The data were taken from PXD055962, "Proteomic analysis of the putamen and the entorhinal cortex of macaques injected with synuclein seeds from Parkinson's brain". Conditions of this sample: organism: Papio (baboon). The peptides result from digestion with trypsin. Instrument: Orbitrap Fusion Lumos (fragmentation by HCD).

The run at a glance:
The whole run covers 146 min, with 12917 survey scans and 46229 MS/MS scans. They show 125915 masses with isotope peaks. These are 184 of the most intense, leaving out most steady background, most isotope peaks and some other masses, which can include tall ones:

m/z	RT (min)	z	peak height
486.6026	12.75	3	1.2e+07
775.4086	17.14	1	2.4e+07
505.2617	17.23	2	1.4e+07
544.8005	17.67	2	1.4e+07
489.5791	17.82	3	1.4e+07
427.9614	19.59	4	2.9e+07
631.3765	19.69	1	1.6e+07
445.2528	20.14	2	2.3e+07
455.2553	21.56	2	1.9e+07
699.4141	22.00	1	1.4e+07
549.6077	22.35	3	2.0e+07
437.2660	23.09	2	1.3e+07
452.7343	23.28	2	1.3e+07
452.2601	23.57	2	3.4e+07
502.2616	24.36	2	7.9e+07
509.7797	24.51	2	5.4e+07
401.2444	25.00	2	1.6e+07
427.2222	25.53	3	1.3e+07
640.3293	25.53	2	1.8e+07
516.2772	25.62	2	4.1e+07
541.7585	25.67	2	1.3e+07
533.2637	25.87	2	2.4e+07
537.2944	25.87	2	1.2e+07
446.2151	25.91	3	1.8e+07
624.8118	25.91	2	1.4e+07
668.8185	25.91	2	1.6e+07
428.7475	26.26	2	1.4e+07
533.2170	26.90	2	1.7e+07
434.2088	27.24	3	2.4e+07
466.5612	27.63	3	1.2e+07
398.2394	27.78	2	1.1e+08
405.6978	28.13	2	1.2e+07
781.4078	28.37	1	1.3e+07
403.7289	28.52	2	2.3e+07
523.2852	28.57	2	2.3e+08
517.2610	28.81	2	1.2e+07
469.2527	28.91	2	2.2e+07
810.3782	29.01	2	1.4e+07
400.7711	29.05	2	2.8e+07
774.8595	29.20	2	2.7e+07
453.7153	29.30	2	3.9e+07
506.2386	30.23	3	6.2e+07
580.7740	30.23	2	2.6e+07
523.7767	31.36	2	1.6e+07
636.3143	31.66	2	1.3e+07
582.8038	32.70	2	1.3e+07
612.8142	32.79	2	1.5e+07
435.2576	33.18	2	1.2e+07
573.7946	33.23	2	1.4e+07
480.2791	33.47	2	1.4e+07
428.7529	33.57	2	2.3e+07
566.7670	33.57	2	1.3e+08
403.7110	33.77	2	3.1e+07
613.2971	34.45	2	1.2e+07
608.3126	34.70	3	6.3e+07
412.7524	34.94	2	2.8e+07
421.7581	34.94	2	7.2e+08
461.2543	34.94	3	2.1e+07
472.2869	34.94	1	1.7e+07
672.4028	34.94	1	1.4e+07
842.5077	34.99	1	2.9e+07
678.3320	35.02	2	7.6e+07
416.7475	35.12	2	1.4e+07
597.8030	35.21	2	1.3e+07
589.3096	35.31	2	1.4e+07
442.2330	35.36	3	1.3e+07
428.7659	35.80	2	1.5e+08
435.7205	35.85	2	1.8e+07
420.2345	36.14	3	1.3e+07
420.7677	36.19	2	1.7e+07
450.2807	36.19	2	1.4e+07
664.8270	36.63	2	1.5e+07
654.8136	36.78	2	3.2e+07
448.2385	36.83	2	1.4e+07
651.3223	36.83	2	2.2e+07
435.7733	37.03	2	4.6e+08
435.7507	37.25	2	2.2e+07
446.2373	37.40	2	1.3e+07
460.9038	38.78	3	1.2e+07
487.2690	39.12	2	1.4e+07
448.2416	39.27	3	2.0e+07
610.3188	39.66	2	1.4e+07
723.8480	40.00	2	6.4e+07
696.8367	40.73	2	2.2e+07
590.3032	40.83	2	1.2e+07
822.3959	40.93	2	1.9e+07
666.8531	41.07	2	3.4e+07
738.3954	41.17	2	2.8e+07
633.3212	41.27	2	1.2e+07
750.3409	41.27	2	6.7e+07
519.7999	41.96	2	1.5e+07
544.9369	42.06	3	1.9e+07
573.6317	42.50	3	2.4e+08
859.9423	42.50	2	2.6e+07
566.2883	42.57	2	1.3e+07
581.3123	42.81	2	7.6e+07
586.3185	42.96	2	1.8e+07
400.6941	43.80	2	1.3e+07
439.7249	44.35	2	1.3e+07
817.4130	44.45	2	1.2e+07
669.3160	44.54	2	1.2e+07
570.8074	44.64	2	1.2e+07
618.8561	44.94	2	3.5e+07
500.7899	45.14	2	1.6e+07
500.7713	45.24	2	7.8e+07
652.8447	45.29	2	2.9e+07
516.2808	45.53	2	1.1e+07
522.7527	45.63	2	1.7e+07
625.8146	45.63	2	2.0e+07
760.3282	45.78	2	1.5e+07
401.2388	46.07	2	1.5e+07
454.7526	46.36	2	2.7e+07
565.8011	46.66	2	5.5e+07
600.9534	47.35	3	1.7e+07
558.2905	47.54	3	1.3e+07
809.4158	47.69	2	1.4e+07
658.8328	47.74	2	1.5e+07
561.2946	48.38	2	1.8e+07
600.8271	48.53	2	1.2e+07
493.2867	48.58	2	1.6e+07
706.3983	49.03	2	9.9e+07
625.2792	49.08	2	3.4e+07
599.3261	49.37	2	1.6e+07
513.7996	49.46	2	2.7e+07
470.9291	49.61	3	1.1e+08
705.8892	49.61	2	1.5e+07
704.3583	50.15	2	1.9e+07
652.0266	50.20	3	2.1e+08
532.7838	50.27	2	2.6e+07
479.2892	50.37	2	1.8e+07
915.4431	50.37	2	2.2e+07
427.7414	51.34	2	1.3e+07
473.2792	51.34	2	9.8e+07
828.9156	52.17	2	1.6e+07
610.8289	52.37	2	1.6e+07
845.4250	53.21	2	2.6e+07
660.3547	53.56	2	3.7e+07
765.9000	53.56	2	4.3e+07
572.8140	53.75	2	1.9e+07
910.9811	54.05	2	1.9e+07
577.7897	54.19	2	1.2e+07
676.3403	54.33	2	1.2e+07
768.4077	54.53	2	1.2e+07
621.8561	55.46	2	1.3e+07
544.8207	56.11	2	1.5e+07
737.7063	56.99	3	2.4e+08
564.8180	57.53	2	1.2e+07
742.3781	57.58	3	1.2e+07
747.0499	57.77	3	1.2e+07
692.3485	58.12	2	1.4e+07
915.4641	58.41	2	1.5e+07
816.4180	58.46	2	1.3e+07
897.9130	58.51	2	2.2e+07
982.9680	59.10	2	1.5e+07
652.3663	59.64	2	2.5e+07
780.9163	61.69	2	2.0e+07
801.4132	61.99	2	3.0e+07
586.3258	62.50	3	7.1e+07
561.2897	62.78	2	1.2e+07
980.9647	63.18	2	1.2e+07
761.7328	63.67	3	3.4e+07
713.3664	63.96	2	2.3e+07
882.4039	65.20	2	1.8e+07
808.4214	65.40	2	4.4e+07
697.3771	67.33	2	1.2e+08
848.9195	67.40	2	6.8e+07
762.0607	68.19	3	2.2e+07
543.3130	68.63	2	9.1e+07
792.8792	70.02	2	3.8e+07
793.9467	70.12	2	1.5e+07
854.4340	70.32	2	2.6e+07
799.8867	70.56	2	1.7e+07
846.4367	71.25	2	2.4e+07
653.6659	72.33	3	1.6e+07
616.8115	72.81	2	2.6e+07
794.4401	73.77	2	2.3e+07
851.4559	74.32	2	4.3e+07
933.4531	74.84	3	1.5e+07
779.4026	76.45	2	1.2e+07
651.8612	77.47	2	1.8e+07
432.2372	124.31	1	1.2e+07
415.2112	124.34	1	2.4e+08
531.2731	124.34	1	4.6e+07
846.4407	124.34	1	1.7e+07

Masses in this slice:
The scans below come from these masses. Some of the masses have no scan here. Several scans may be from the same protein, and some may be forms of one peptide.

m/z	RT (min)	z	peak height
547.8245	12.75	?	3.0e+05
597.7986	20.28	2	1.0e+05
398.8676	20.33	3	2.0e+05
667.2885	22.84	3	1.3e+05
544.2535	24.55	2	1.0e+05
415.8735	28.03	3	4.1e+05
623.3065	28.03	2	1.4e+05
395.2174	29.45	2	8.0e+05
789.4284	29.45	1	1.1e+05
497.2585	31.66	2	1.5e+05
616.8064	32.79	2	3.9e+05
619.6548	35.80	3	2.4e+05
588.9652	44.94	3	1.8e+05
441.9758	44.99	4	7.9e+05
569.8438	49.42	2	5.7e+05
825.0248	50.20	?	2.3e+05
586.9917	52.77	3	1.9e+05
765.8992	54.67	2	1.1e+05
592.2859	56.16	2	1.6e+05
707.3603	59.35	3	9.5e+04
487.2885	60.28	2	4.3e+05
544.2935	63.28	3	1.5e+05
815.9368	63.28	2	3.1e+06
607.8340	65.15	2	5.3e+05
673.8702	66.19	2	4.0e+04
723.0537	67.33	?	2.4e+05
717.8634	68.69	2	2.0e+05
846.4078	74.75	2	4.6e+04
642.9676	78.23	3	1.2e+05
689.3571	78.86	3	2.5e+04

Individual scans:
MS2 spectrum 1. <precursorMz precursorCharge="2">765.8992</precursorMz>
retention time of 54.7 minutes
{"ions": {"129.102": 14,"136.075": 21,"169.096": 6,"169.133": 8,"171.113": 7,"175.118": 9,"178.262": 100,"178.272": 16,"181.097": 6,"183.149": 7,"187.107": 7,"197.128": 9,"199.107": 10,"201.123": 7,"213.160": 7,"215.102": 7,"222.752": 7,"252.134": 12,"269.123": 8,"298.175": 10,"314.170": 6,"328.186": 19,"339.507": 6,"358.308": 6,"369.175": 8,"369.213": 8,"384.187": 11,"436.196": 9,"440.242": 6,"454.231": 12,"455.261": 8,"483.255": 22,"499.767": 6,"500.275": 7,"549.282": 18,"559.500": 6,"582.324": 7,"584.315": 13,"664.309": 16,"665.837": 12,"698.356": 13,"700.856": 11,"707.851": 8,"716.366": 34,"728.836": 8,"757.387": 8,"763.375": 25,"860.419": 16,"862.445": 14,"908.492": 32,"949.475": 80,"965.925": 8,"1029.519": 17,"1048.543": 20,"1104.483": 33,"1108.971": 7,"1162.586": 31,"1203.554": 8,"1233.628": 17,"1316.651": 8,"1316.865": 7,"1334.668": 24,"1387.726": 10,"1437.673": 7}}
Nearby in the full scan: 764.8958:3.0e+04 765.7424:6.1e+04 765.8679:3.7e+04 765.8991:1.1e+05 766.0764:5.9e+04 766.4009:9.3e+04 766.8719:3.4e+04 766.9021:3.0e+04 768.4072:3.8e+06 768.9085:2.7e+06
Putative peptide: VPTANVSVVDLTC(cam)R
Reliability: almost certain, 99%
Assigned peaks:
- internal-VS-H2O, 169.10
- a2, 169.13
- internal-PT-CO, 171.11
- y1, 175.12
- internal-PT-H2O, 181.10
- internal-VS, 187.11
- b2, 197.13
- internal-PT, 199.11
- internal-VD, 215.10
- b3, 298.18
- internal-VVD, 314.17
- internal-VDL, 328.19
- b4, 369.21
- internal-PTAN, 384.19
- y3, 436.20
- a5, 455.26
- b5, 483.26
- y4, 549.28
- b6, 582.32
- y5, 664.31
- y13-NH3²⁺, 707.85
- y13²⁺, 716.37
- precursor-NH3²⁺, 757.39
- y6, 763.38
- y7, 862.45
- y8, 949.48
- y9, 1048.54
- y10, 1162.59
- y11, 1233.63
- y12-H2O, 1316.65
- y12, 1334.67

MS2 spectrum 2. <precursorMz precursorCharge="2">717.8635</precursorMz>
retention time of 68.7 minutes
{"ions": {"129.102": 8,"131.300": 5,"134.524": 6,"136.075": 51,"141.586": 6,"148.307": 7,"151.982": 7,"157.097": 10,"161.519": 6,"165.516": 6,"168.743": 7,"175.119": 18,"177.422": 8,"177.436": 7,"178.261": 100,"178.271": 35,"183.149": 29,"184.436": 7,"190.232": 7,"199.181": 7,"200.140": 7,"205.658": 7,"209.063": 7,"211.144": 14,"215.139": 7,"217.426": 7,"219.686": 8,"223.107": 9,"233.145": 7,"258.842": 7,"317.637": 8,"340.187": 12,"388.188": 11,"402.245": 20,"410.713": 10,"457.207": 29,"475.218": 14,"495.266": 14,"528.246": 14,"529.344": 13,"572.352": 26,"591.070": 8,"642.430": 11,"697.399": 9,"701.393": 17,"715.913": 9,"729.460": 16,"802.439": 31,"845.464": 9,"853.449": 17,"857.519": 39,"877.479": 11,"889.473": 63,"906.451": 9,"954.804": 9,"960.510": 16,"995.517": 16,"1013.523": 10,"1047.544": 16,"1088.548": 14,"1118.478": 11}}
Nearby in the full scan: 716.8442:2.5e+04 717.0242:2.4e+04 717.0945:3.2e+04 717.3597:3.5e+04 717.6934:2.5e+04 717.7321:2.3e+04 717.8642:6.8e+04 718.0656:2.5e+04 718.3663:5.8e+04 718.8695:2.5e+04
Putative peptide: (pyro)-QLYSASTEGLLNR
Reliability: almost certain, 99%
Assigned peaks:
- imm Y, 136.08
- y1, 175.12
- b3, 388.19
- y3, 402.25
- b4-H2O, 457.21
- b4, 475.22
- b5-H2O, 528.25
- y5, 572.35
- y6, 701.39
- y7, 802.44
- y8, 889.47
- y9, 960.51
- y10, 1047.54

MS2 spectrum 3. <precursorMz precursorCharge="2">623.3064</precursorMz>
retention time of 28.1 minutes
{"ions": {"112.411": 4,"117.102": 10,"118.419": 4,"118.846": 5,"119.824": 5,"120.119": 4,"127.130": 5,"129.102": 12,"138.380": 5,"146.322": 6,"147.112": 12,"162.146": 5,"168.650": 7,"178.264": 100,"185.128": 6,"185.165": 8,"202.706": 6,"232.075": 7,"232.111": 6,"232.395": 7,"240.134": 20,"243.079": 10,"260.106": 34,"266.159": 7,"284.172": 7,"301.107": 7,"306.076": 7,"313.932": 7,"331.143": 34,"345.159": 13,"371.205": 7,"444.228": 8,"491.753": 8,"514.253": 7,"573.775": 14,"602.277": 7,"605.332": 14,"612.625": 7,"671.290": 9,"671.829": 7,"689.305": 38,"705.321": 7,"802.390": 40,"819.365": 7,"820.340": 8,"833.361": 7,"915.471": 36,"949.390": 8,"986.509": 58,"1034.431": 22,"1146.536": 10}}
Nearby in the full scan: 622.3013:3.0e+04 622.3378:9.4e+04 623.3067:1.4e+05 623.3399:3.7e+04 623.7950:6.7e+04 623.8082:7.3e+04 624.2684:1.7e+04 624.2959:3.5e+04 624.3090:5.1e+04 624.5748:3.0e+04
Putative peptide: VC(cam)ALLSC(cam)ASHK
Reliability: almost certain, 99%
Assigned peaks:
- y1-H2O, 129.10
- y1, 147.11
- internal-AL, 185.13
- internal-C(cam)A, 232.08
- a2, 232.11
- b2, 260.11
- y2-H2O, 266.16
- y2, 284.17
- b3, 331.14
- y6²⁺, 345.16
- y3, 371.21
- b4, 444.23
- y10²⁺, 573.78
- y5, 602.28
- y6-H2O, 671.29
- y6, 689.31
- y7, 802.39
- y8, 915.47
- y9, 986.51
- y10, 1146.54

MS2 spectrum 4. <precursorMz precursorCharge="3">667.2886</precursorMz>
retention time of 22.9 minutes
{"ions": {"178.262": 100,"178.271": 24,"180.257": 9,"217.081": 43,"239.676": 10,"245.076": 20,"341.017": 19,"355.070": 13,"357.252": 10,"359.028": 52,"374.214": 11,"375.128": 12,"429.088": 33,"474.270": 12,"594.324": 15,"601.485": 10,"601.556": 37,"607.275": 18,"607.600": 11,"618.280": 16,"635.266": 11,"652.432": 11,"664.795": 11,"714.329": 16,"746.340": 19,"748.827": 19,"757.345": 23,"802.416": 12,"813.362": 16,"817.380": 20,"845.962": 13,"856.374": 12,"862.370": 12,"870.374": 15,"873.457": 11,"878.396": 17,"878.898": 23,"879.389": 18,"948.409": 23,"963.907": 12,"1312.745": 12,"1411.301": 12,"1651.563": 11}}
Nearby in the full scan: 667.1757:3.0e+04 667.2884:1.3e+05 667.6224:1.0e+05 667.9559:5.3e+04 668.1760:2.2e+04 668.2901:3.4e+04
Putative peptide: DENQSVNHQMAQEDAQR
Reliability: almost certain, 99%
Assigned peaks:
- a2, 217.08
- b2, 245.08
- y3, 374.21
- y10²⁺, 607.28
- y5, 618.28
- y6, 746.34
- y13-NH3²⁺, 748.83
- y13²⁺, 757.35
- y7, 817.38
- y15²⁺, 878.40
- y15²⁺ 13C, 878.90
- y8, 948.41

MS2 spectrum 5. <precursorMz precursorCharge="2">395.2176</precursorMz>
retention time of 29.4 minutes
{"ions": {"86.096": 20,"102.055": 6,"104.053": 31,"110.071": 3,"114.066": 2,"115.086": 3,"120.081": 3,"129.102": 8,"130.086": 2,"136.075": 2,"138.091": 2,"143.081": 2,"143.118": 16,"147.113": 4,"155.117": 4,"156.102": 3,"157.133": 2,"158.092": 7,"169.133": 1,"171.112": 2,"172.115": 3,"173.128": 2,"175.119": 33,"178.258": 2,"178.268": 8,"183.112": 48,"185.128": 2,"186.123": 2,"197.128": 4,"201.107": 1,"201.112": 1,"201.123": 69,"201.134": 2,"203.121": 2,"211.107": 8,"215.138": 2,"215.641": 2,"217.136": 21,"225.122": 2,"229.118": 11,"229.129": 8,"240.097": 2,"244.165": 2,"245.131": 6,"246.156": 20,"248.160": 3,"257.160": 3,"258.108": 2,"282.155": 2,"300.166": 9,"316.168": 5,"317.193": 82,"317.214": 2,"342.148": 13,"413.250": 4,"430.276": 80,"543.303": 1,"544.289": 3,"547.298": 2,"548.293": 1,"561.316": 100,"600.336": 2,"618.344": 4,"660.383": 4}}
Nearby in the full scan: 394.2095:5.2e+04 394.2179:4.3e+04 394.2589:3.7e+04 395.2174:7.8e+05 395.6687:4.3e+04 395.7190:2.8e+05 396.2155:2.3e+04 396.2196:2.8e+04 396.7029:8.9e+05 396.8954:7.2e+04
Putative peptide: EVMLAAR
Reliability: almost certain, 99%
Assigned peaks:
- imm L/I, 86.10
- a1, 102.06
- imm M, 104.05
- internal-AA-CO, 115.09
- internal-AA, 143.08
- internal-LA-CO, 157.13
- y1-NH3, 158.09
- y1, 175.12
- internal-LA, 185.13
- a2, 201.12
- b2-H2O, 211.11
- y4²⁺, 215.64
- internal-ML-CO, 217.14
- b2, 229.12
- y2-NH3, 229.13
- internal-ML, 245.13
- y2, 246.16
- y3-NH3, 300.17
- internal-MLA, 316.17
- y3, 317.19
- b3-H2O, 342.15
- y4-NH3, 413.25
- y4, 430.28
- y5, 561.32
- y6, 660.38

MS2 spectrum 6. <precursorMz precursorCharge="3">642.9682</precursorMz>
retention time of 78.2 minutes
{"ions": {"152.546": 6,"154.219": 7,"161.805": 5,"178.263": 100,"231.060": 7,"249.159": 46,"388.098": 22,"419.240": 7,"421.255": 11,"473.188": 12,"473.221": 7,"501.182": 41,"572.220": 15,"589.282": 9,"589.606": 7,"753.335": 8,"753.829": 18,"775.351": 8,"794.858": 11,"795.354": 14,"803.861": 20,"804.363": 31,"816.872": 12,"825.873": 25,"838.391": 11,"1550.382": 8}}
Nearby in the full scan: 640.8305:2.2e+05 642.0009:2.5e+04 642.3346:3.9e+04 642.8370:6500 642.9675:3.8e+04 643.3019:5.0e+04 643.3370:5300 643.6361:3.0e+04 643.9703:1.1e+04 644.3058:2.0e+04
Putative peptide: no confident match

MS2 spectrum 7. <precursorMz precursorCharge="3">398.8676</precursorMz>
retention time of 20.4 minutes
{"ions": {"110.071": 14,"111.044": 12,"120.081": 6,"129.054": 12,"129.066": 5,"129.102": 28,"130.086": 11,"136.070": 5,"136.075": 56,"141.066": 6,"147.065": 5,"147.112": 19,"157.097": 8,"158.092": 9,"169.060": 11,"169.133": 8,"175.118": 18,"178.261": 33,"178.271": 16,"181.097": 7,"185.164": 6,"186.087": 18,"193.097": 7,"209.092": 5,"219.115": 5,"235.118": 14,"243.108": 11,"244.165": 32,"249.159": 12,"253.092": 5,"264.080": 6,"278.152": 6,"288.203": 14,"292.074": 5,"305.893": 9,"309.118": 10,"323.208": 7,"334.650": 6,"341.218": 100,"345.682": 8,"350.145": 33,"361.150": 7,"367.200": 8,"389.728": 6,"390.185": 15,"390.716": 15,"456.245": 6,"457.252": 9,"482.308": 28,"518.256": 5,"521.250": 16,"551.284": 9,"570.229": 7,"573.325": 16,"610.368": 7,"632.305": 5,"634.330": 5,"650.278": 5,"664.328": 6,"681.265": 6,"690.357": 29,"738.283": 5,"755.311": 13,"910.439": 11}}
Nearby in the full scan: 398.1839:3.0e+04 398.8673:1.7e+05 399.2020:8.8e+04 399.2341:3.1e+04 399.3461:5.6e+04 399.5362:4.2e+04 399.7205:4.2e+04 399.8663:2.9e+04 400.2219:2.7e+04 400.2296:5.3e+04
Putative peptide: VGQGYPHDPPK
Reliability: almost certain, 99%
Assigned peaks:
- imm H, 110.07
- a2, 129.10
- y1-NH3, 130.09
- imm Y, 136.08
- y1, 147.11
- b2, 157.10
- internal-GQG, 243.11
- y2, 244.17
- y3-H2O, 323.21
- y3, 341.22
- y6²⁺, 345.68
- internal-PHD, 350.15
- y4, 456.25
- y6, 690.36
- y8, 910.44

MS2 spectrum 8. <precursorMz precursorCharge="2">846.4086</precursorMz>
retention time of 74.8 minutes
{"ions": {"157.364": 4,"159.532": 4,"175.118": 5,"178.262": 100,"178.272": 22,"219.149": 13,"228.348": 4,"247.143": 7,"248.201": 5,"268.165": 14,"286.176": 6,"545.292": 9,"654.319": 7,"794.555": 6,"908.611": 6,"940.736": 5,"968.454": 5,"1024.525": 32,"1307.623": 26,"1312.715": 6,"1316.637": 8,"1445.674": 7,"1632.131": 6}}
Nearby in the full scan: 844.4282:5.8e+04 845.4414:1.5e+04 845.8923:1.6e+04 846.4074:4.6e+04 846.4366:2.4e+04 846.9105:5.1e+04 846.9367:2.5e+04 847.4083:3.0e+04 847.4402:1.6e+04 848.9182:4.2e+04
Putative peptide: VFEYEPTIFYPMR
Reliability: highly likely, 90%
Assigned peaks:
- y1, 175.12
- a2, 219.15
- b2, 247.14
- y8, 1024.53
- y10, 1316.64
- y11, 1445.67

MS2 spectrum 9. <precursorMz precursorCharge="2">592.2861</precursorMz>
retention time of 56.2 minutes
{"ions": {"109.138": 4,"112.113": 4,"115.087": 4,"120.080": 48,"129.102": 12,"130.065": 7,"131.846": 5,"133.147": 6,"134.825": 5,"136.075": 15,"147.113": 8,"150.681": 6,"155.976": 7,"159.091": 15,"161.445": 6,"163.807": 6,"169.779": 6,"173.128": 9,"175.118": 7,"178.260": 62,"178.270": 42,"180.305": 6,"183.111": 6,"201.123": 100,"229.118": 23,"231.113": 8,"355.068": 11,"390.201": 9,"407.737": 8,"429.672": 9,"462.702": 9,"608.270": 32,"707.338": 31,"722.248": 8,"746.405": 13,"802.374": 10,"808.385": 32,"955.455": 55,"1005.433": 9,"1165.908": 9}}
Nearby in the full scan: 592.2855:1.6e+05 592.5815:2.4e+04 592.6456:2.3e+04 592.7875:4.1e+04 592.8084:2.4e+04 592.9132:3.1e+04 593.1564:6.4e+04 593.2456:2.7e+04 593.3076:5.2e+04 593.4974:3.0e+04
Putative peptide: DIFTVSMNEK
Reliability: almost certain, 99%
Assigned peaks:
- imm F, 120.08
- y1-H2O, 129.10
- y1, 147.11
- a2, 201.12
- b2, 229.12
- y3, 390.20
- y5, 608.27
- y6, 707.34
- y7, 808.39
- y8, 955.46

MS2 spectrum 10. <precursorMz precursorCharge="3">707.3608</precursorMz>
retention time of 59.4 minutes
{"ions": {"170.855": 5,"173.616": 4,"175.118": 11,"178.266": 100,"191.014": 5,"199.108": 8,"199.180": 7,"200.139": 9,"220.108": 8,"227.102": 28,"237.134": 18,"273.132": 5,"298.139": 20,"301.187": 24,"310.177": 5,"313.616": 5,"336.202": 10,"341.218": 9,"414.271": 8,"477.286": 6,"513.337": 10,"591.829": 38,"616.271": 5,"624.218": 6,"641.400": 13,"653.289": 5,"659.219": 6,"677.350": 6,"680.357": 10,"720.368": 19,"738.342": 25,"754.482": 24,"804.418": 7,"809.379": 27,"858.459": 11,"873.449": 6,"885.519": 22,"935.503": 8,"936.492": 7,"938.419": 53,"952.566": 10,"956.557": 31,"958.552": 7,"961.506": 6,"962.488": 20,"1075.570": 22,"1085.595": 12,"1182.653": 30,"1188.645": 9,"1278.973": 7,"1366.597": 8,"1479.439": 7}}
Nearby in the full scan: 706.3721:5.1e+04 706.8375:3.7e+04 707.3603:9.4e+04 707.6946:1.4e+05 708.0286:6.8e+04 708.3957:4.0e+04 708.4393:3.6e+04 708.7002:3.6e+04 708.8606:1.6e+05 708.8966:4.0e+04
Putative peptide: VHVSEEGAEPEAMLQVLGPK
Reliability: almost certain, 99%
Assigned peaks:
- internal-EP-CO, 199.11
- internal-EP, 227.10
- b2, 237.13
- internal-AEP, 298.14
- y3, 301.19
- b3, 336.20
- internal-LQV, 341.22
- y4, 414.27
- y5, 513.34
- y11²⁺, 591.83
- y6, 641.40
- b7, 738.34
- y7, 754.48
- b8, 809.38
- y8, 885.52
- b9, 938.42
- y9, 956.56
- y10, 1085.60
- y11, 1182.65
- b13, 1366.60

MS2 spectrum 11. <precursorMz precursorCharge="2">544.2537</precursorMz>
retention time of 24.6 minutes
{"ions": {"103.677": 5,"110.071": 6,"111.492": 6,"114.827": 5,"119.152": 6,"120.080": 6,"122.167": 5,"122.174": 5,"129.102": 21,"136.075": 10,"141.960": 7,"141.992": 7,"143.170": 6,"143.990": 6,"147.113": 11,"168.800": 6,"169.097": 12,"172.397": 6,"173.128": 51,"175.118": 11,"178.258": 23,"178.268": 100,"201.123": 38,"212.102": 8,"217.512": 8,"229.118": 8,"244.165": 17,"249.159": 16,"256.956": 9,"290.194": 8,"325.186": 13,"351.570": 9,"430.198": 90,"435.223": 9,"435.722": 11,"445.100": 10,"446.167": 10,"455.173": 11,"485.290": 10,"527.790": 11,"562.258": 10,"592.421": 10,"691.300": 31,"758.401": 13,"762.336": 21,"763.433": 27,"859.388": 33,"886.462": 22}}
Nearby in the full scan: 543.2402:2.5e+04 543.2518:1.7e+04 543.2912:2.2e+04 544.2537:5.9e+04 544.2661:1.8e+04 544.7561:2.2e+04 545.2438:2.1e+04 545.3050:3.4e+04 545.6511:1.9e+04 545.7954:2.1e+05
Putative peptide: DLPAEDSQGR
Reliability: almost certain, 99%
Assigned peaks:
- y1, 175.12
- a2, 201.12
- b2, 229.12
- y8²⁺, 430.20
- y5, 562.26
- y6, 691.30
- y7, 762.34
- y8, 859.39

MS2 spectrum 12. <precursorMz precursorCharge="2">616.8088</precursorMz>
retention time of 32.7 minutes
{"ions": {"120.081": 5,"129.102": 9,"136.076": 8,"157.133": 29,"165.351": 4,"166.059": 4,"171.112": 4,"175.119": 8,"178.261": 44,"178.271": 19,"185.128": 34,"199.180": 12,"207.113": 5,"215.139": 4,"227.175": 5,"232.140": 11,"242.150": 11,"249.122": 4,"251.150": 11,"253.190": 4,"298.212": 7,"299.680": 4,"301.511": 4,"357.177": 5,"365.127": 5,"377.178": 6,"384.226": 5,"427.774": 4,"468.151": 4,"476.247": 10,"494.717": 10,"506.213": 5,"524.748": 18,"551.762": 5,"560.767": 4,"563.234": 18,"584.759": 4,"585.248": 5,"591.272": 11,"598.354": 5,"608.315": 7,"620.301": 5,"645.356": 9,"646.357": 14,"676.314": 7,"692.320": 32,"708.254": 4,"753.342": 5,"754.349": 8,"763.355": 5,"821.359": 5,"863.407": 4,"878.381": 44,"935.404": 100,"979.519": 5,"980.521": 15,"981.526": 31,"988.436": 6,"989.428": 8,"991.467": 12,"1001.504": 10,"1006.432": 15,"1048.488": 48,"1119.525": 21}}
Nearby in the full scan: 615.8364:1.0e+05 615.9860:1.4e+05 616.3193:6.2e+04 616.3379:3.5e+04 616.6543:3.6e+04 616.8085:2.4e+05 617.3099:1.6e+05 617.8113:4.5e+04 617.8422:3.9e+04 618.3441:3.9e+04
Putative peptide: IALGGETDEATR
Reliability: almost certain, 99%
Assigned peaks:
- a2, 157.13
- internal-LG, 171.11
- y1, 175.12
- b2, 185.13
- internal-ALG, 242.15
- b3, 298.21
- internal-LGGE, 357.18
- y4, 476.25
- y10²⁺, 524.75
- y5, 591.27
- y6, 692.32
- y7, 821.36
- y8, 878.38
- y9, 935.40
- y10, 1048.49
- y11, 1119.53

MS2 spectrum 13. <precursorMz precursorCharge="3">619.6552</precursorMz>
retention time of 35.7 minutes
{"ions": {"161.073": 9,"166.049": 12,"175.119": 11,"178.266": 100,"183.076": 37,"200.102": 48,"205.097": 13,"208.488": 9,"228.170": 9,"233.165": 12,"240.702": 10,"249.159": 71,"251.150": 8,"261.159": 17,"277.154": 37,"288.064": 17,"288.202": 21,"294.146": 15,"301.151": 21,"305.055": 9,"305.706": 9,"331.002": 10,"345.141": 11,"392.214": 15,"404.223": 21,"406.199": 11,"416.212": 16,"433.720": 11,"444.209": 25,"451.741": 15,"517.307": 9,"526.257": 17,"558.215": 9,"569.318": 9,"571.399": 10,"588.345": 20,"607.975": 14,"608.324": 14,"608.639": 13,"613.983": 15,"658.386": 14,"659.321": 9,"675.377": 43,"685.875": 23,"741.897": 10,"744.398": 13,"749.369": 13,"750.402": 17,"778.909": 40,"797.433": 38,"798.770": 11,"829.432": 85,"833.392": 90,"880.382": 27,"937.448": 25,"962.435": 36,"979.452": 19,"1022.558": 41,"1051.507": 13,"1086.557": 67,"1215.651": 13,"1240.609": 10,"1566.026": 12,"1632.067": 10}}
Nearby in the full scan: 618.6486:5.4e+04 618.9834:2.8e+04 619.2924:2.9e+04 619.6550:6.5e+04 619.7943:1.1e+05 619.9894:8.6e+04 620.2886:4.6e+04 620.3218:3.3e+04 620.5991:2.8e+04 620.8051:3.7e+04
Putative peptide: AQTGEGVKPSPM(ox)QLELR
Reliability: almost certain, 99%
Assigned peaks:
- y1, 175.12
- b2-NH3, 183.08
- b2, 200.10
- y2, 288.20
- b3, 301.15
- internal-TGEG, 345.14
- y7²⁺, 451.74
- precursor-NH3³⁺, 613.98
- y5, 658.39
- y12²⁺, 685.88
- y13²⁺, 750.40
- y14²⁺, 778.91
- y15-CH4SO²⁺, 797.43
- y15²⁺, 829.43
- y9-CH4SO, 1022.56
- y9, 1086.56

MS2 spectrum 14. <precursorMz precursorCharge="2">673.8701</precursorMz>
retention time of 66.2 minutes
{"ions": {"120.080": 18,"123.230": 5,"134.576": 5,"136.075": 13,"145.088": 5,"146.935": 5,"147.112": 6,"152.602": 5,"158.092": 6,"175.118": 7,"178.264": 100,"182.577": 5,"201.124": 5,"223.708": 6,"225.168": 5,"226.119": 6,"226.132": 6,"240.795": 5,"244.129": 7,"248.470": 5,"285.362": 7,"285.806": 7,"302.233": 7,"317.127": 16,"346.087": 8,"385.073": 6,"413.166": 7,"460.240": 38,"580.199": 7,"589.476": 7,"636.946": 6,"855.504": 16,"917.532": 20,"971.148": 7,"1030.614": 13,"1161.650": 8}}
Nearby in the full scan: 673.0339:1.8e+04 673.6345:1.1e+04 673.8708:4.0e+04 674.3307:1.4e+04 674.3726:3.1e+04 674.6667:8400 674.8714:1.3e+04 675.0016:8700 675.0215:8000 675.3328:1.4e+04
Putative peptide: NAMITVLENTIK
Reliability: highly likely, 90%
Assigned peaks:
- y1, 147.11
- a2, 158.09
- b3, 317.13
- y8, 917.53
- y9, 1030.61
- y10, 1161.65

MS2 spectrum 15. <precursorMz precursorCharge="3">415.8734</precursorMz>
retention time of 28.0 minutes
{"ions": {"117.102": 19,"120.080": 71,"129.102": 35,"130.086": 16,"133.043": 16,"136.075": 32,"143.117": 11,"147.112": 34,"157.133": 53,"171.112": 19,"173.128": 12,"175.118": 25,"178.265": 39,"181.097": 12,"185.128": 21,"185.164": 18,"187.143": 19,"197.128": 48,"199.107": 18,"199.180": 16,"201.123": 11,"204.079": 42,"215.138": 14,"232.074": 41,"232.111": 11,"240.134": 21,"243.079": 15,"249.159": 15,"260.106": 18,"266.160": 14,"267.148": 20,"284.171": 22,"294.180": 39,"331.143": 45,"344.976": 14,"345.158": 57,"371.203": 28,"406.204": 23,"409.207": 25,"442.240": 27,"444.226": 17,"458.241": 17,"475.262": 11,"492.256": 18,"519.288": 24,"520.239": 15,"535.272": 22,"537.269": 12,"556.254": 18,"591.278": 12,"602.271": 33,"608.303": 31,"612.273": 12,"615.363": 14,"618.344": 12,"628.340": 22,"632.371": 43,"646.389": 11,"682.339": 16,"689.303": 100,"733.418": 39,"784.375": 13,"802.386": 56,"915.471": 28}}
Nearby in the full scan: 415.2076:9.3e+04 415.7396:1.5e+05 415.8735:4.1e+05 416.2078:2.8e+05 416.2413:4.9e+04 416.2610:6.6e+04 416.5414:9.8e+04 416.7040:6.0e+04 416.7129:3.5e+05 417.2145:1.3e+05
Same neutral mass as scan 3, at another charge and at about the same time. The peaks in common include that scan's y1, y2, y3, y5, y6, y6²⁺, y7 and y8.
Putative peptide: VC(cam)ALLSC(cam)ASHK
Reliability: almost certain, 99%
Assigned peaks:
- y1-H2O, 129.10
- y1-NH3, 130.09
- imm C(cam), 133.04
- y1, 147.11
- a2, 232.11
- b2, 260.11
- y2-H2O, 266.16
- y2, 284.17
- b3, 331.14
- y6²⁺, 345.16
- y3, 371.20
- y4, 442.24
- b4, 444.23
- y8²⁺, 458.24
- y5, 602.27
- y6, 689.30
- y7-H2O, 784.38
- y7, 802.39
- y8, 915.47

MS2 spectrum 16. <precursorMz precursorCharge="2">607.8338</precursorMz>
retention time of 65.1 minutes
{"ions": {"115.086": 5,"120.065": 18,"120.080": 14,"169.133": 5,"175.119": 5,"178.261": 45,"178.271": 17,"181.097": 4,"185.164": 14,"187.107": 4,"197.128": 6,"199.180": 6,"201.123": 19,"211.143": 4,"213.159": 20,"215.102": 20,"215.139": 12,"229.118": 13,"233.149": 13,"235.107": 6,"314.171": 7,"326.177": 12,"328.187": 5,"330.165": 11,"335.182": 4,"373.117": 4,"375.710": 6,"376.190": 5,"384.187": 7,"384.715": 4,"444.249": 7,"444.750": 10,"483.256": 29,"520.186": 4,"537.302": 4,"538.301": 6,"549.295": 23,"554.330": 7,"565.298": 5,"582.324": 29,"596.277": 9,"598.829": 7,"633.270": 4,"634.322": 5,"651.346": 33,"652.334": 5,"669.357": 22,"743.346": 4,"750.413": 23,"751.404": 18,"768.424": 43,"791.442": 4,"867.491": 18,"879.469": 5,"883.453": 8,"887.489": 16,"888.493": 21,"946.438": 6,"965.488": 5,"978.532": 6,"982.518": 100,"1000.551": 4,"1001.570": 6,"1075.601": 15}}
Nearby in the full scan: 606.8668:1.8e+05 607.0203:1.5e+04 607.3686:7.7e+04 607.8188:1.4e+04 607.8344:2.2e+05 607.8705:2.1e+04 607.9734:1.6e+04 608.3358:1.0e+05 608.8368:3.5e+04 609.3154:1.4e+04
Compared with scan 1, this peptide measures about 316.13 Da lighter. Shared peaks include that scan's b2, b5 and b6. Shifted by that mass: that scan's y3 to 120.07 (y1 here), y4 to 233.15 (y2 here).
Putative peptide: VPTANVSVVDLT
Reliability: highly likely, 95%
Assigned peaks:
- y1, 120.07
- a2, 169.13
- internal-VS, 187.11
- b2, 197.13
- internal-DL-CO, 201.12
- internal-VD, 215.10
- y2-H2O, 215.14
- internal-DL, 229.12
- y2, 233.15
- internal-VVD, 314.17
- internal-VDL, 328.19
- y3-H2O, 330.17
- internal-PTAN, 384.19
- b5, 483.26
- a6, 554.33
- b6-NH3, 565.30
- b6, 582.32
- precursor-H2O²⁺, 598.83
- b7-H2O, 651.35
- b7-NH3, 652.33
- b7, 669.36
- b8-H2O, 750.41
- b8-NH3, 751.40
- b8, 768.42
- b9, 867.49
- b10-NH3, 965.49
- b10, 982.52

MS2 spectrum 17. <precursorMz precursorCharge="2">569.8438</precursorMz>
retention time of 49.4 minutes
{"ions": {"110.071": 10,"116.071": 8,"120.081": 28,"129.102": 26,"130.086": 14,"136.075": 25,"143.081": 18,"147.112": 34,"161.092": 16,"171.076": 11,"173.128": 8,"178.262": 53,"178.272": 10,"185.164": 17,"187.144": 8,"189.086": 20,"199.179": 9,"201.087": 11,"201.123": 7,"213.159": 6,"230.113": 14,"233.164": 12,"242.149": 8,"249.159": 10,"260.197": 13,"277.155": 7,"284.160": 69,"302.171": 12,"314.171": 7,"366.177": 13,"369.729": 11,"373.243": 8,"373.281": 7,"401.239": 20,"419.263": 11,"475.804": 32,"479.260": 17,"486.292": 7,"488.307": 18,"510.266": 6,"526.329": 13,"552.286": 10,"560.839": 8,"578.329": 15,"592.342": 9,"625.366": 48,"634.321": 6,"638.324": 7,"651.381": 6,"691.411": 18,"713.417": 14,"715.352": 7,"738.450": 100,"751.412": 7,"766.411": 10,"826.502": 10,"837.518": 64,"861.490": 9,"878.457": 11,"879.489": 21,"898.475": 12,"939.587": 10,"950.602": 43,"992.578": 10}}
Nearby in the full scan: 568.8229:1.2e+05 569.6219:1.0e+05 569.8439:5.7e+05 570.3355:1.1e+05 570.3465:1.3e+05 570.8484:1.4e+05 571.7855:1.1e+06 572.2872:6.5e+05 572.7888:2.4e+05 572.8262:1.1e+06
Putative peptide: STLVLHDLLK
Reliability: almost certain, 99%
Assigned peaks:
- imm H, 110.07
- y1-H2O, 129.10
- y1-NH3, 130.09
- y1, 147.11
- a2, 161.09
- b2-H2O, 171.08
- internal-LV-CO, 185.16
- b2, 189.09
- internal-LV, 213.16
- y2, 260.20
- b3-H2O, 284.16
- b3, 302.17
- internal-LHD, 366.18
- y6²⁺, 369.73
- a4, 373.24
- y3, 373.28
- b4, 401.24
- y7²⁺, 419.26
- y8²⁺, 475.80
- internal-LHDL, 479.26
- y4, 488.31
- y9²⁺, 526.33
- precursor-H2O²⁺, 560.84
- y5, 625.37
- b6, 651.38
- y6, 738.45
- b7, 766.41
- y7, 837.52
- b8-H2O, 861.49
- b8, 879.49
- y8, 950.60
- b9, 992.58

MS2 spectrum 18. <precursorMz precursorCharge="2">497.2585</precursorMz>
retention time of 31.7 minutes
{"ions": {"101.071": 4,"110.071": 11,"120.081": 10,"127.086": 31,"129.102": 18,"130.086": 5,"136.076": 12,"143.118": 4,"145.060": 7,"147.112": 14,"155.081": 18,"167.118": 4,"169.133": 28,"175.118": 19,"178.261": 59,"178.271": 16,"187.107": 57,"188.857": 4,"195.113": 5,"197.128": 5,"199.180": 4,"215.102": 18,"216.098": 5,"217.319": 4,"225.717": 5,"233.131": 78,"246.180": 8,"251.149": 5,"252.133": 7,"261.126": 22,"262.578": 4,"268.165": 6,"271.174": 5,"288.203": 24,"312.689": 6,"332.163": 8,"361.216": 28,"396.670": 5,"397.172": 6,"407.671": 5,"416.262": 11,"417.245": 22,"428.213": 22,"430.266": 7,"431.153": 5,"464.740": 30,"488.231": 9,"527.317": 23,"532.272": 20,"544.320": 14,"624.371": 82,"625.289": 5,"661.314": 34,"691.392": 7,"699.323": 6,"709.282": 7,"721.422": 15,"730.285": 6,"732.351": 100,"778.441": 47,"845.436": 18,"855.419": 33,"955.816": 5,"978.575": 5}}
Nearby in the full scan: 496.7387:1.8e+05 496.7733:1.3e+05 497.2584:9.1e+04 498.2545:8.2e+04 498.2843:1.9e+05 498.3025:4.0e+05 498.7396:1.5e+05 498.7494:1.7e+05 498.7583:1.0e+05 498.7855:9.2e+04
Putative peptide: SGASFQGALR
Reliability: highly likely, 90%
Assigned peaks:
- imm Q, 101.07
- imm F, 120.08
- b2, 145.06
- y1, 175.12
- b3, 216.10
- y2-NH3, 271.17
- y2, 288.20
- y4, 416.26
- y5, 544.32
- y6, 691.39
Probable co-eluting peptide: M(ox)LAEDELR/2 at m/z 496.74, with b2 261.13, b3 332.16, y3 417.25, y4 532.27, y5 661.31, y6 732.35, y7 845.44

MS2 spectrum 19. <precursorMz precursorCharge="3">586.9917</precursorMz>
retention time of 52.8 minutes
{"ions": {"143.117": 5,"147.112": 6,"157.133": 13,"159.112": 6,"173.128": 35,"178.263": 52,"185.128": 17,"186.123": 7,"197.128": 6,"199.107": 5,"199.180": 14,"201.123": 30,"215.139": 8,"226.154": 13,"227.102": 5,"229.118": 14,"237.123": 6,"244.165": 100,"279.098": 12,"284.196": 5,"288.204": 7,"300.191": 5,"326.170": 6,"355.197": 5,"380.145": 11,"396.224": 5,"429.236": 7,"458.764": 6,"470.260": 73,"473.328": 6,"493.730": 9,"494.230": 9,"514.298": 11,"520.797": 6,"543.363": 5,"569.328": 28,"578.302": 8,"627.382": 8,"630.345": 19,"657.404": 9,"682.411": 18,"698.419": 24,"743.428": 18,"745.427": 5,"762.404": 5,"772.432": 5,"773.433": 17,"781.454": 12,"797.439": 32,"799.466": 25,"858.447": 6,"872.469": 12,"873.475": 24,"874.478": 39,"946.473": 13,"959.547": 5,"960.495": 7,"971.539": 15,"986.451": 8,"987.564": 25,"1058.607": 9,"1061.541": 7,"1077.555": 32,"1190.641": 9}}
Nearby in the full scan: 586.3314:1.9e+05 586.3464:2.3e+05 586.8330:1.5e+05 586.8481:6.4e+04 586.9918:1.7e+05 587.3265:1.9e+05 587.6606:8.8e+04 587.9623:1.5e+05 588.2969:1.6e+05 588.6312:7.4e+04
Putative peptide: KGINTLATYDLVPEPK
Reliability: almost certain, 99%
Assigned peaks:
- y1, 147.11
- b2, 186.12
- internal-VP, 197.13
- internal-PE-CO, 199.11
- internal-DL-CO, 201.12
- internal-TL, 215.14
- y2-H2O, 226.15
- internal-PE, 227.10
- internal-DL, 229.12
- y2, 244.17
- internal-YD, 279.10
- internal-VPE, 326.17
- y3-H2O, 355.20
- internal-TYD, 380.15
- b4-NH3, 396.22
- y4, 470.26
- b5, 514.30
- y5, 569.33
- b6, 627.38
- y6, 682.41
- b7, 698.42
- b8-H2O, 781.45
- y7, 797.44
- b8, 799.47
- y8, 960.50
- y9, 1061.54
- b10, 1077.56
- b11, 1190.64
Probable co-eluting peptide: IALTDNALIAR/2 at m/z 585.84, with b2 185.13, y5 543.36, y6 657.40, y7 772.43, y8 873.48

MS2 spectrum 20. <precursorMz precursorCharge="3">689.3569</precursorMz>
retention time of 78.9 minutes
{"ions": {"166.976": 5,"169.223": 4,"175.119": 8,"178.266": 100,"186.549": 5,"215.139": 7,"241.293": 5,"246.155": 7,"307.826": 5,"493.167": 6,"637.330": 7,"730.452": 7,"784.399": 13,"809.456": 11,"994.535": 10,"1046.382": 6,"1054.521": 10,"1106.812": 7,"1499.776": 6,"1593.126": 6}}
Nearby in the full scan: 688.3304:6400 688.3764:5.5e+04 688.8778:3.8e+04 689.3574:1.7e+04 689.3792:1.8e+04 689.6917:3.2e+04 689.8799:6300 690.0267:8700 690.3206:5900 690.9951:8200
Putative peptide: EGFDPAIVKDPLFYLDAR
Reliability: highly likely, 90%
Assigned peaks:
- y1, 175.12
- y2, 246.16
- y5, 637.33
- y6, 784.40
- y14²⁺, 809.46
- y8, 994.54
- b10-H2O, 1054.52

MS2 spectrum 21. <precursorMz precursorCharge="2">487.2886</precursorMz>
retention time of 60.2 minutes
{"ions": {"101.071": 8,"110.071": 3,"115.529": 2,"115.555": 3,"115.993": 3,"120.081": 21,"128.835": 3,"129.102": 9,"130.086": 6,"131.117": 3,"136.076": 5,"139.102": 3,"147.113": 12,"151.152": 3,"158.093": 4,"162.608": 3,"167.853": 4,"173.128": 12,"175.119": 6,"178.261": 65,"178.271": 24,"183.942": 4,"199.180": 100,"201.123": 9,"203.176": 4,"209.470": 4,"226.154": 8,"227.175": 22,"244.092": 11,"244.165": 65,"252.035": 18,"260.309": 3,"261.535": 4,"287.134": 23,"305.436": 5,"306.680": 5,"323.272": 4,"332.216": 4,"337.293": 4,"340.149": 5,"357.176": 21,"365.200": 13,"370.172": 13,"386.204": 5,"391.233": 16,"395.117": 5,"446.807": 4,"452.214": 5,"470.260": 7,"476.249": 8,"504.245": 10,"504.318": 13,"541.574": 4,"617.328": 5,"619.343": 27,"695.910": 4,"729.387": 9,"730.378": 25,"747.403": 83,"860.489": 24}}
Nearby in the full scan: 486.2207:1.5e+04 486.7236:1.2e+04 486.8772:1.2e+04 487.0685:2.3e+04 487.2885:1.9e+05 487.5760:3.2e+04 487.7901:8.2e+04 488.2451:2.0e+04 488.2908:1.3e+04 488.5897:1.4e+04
Putative peptide: LLQDLFPK
Reliability: almost certain, 99%
Assigned peaks:
- imm Q, 101.07
- imm F, 120.08
- y1-H2O, 129.10
- y1-NH3, 130.09
- y1, 147.11
- a2, 199.18
- y2-H2O, 226.15
- b2, 227.18
- internal-QD, 244.09
- y2, 244.17
- internal-LQD, 357.18
- y6-H2O²⁺, 365.20
- y3, 391.23
- b4, 470.26
- internal-QDLF, 504.25
- y4, 504.32
- y5, 619.34
- y6-H2O, 729.39
- y6-NH3, 730.38
- y6, 747.40
- y7, 860.49

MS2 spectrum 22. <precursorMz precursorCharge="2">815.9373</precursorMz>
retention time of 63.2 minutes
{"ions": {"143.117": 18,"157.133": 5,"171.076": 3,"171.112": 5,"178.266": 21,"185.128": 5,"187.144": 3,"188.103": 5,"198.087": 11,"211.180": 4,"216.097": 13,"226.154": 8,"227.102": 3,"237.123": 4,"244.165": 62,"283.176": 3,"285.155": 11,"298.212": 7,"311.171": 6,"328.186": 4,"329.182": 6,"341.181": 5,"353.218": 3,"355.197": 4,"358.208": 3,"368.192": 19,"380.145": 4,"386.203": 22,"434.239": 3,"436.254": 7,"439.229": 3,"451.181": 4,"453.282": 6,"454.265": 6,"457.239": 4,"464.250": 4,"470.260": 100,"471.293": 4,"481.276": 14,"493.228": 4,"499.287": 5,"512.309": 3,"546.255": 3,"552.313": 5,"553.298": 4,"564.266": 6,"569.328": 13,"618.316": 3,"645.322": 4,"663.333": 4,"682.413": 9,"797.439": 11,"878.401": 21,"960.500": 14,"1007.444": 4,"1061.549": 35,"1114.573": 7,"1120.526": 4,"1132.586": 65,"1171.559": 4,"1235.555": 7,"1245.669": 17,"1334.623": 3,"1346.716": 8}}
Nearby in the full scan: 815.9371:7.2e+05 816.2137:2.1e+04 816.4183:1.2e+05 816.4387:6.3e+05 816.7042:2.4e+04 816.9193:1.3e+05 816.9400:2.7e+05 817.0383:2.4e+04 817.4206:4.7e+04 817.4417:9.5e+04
Against scan 19, this peptide measures about 128.09 Da lighter. Recurring here: scan 19's y2, y4, y5, y6, y7, y8 and y9. Shifted by that mass: scan 19's b5 to 386.20 (b4 here), b6 to 499.29 (b5 here).
Putative peptide: GINTLATYDLVPEPK
Reliability: almost certain, 99%
Assigned peaks:
- a2, 143.12
- b2, 171.11
- internal-NT-CO, 188.10
- internal-NT-H2O, 198.09
- internal-NT, 216.10
- y2-H2O, 226.15
- internal-PE, 227.10
- y2, 244.17
- b3, 285.16
- internal-INT-H2O, 311.17
- internal-DLV, 328.19
- internal-INT, 329.18
- y3-H2O, 355.20
- a4, 358.21
- b4-H2O, 368.19
- internal-TYD, 380.15
- b4, 386.20
- internal-ATYD, 451.18
- y4, 470.26
- a5, 471.29
- b5-H2O, 481.28
- internal-TYDL, 493.23
- b5, 499.29
- b6-H2O, 552.31
- b6-NH3, 553.30
- y5, 569.33
- y6, 682.41
- y7, 797.44
- y8, 960.50
- y9, 1061.55
- y10-H2O, 1114.57
- y10, 1132.59
- y11, 1245.67
- y12, 1346.72
Probable co-eluting peptide: AILVDLEPGTM(ox)DSVR/2 at m/z 816.42, with b2 185.13, b3 298.21, b5 512.31, y8 878.40, y9 1007.44, y10 1120.53, y11 1235.56, y12 1334.62

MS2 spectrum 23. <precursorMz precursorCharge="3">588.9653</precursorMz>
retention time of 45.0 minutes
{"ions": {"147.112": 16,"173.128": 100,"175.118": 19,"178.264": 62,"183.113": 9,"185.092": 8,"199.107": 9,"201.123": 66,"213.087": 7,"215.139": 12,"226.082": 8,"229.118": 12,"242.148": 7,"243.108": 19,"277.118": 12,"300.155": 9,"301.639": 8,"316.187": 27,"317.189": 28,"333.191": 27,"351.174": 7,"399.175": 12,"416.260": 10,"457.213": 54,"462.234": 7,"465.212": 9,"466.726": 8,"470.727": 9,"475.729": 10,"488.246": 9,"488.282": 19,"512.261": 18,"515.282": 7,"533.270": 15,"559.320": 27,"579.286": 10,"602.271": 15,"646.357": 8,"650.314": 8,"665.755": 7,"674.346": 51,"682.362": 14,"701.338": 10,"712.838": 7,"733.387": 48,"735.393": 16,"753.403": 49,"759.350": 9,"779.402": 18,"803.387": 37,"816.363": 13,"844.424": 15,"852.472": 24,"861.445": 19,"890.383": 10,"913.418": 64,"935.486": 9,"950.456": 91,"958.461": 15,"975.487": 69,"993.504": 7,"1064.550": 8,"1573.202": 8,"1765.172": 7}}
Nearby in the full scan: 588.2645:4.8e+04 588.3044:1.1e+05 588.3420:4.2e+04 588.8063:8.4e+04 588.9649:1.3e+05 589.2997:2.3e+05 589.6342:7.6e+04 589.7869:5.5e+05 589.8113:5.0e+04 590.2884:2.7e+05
Putative peptide: GFGHIGIAVPDVHSAC(cam)K
Reliability: almost certain, 99%
Assigned peaks:
- y1, 147.11
- internal-GIA, 242.15
- y5²⁺, 301.64
- y6²⁺, 351.17
- b4, 399.18
- y8²⁺, 457.21
- y4, 465.21
- b5, 512.26
- y5, 602.27
- b7, 682.36
- y6, 701.34
- b8-H2O, 735.39
- b8, 753.40
- y7, 816.36
- b9, 852.47
- y8, 913.42
- b11, 1064.55

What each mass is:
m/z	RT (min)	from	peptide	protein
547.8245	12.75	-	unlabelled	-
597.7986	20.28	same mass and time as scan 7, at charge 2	VGQGYPHDPPK	UBE2M
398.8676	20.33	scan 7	VGQGYPHDPPK	UBE2M
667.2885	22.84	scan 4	DENQSVNHQMAQEDAQR	ANXA7
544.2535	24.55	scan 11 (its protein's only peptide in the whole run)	DLPAEDSQGR	RTN4RL2 (rests on one peptide)
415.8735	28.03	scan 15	VC(cam)ALLSC(cam)ASHK	aldose reductase (A0A096N0G7)
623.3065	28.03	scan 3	VC(cam)ALLSC(cam)ASHK	aldose reductase (A0A096N0G7)
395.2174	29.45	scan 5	EVMLAAR	Cytochrome c oxidase subunit 5B, mitochondrial (A0A096NGT5)
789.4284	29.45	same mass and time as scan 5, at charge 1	EVMLAAR	Cytochrome c oxidase subunit 5B, mitochondrial (A0A096NGT5)
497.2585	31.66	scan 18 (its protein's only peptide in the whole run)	SGASFQGALR	ATP2B2 (rests on one peptide)
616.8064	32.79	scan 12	IALGGETDEATR	ALDH3A2
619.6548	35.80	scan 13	AQTGEGVKPSPM(ox)QLELR	RRP1B
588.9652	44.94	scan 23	GFGHIGIAVPDVHSAC(cam)K	GLO1
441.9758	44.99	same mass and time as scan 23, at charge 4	GFGHIGIAVPDVHSAC(cam)K	GLO1
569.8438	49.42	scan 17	STLVLHDLLK	ABR
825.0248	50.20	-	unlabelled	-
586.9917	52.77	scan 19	KGINTLATYDLVPEPK	COX5A
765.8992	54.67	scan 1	VPTANVSVVDLTC(cam)R	Glyceraldehyde-3-phosphate dehydrogenase (A0A096NGN6)
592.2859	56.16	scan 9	DIFTVSMNEK	SULT4A1
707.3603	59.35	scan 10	VHVSEEGAEPEAMLQVLGPK	GSN
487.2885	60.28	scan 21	LLQDLFPK	PDE2A
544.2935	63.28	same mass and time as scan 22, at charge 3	GINTLATYDLVPEPK	COX5A
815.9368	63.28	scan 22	GINTLATYDLVPEPK	COX5A
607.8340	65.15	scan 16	VPTANVSVVDLT	Glyceraldehyde-3-phosphate dehydrogenase (A0A096NGN6)
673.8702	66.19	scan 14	NAMITVLENTIK	CCDC92
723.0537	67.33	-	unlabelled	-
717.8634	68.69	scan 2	(pyro)-QLYSASTEGLLNR	DPP10
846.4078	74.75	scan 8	VFEYEPTIFYPMR	YJEFN3
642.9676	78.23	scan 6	unlabelled	-
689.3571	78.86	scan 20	EGFDPAIVKDPLFYLDAR	SLC27A4

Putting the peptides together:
- Scans 1 and 16: 2 peptides of Glyceraldehyde-3-phosphate dehydrogenase (A0A096NGN6, Papio anubis). These scans cover residues 235-248 of its 335 residues.
- Scans 19 and 22: 2 peptides of Cytochrome c oxidase subunit 5A, mitochondrial (COX5A, B0VYX8, Papio anubis). These scans cover residues 72-87 of its 150 residues.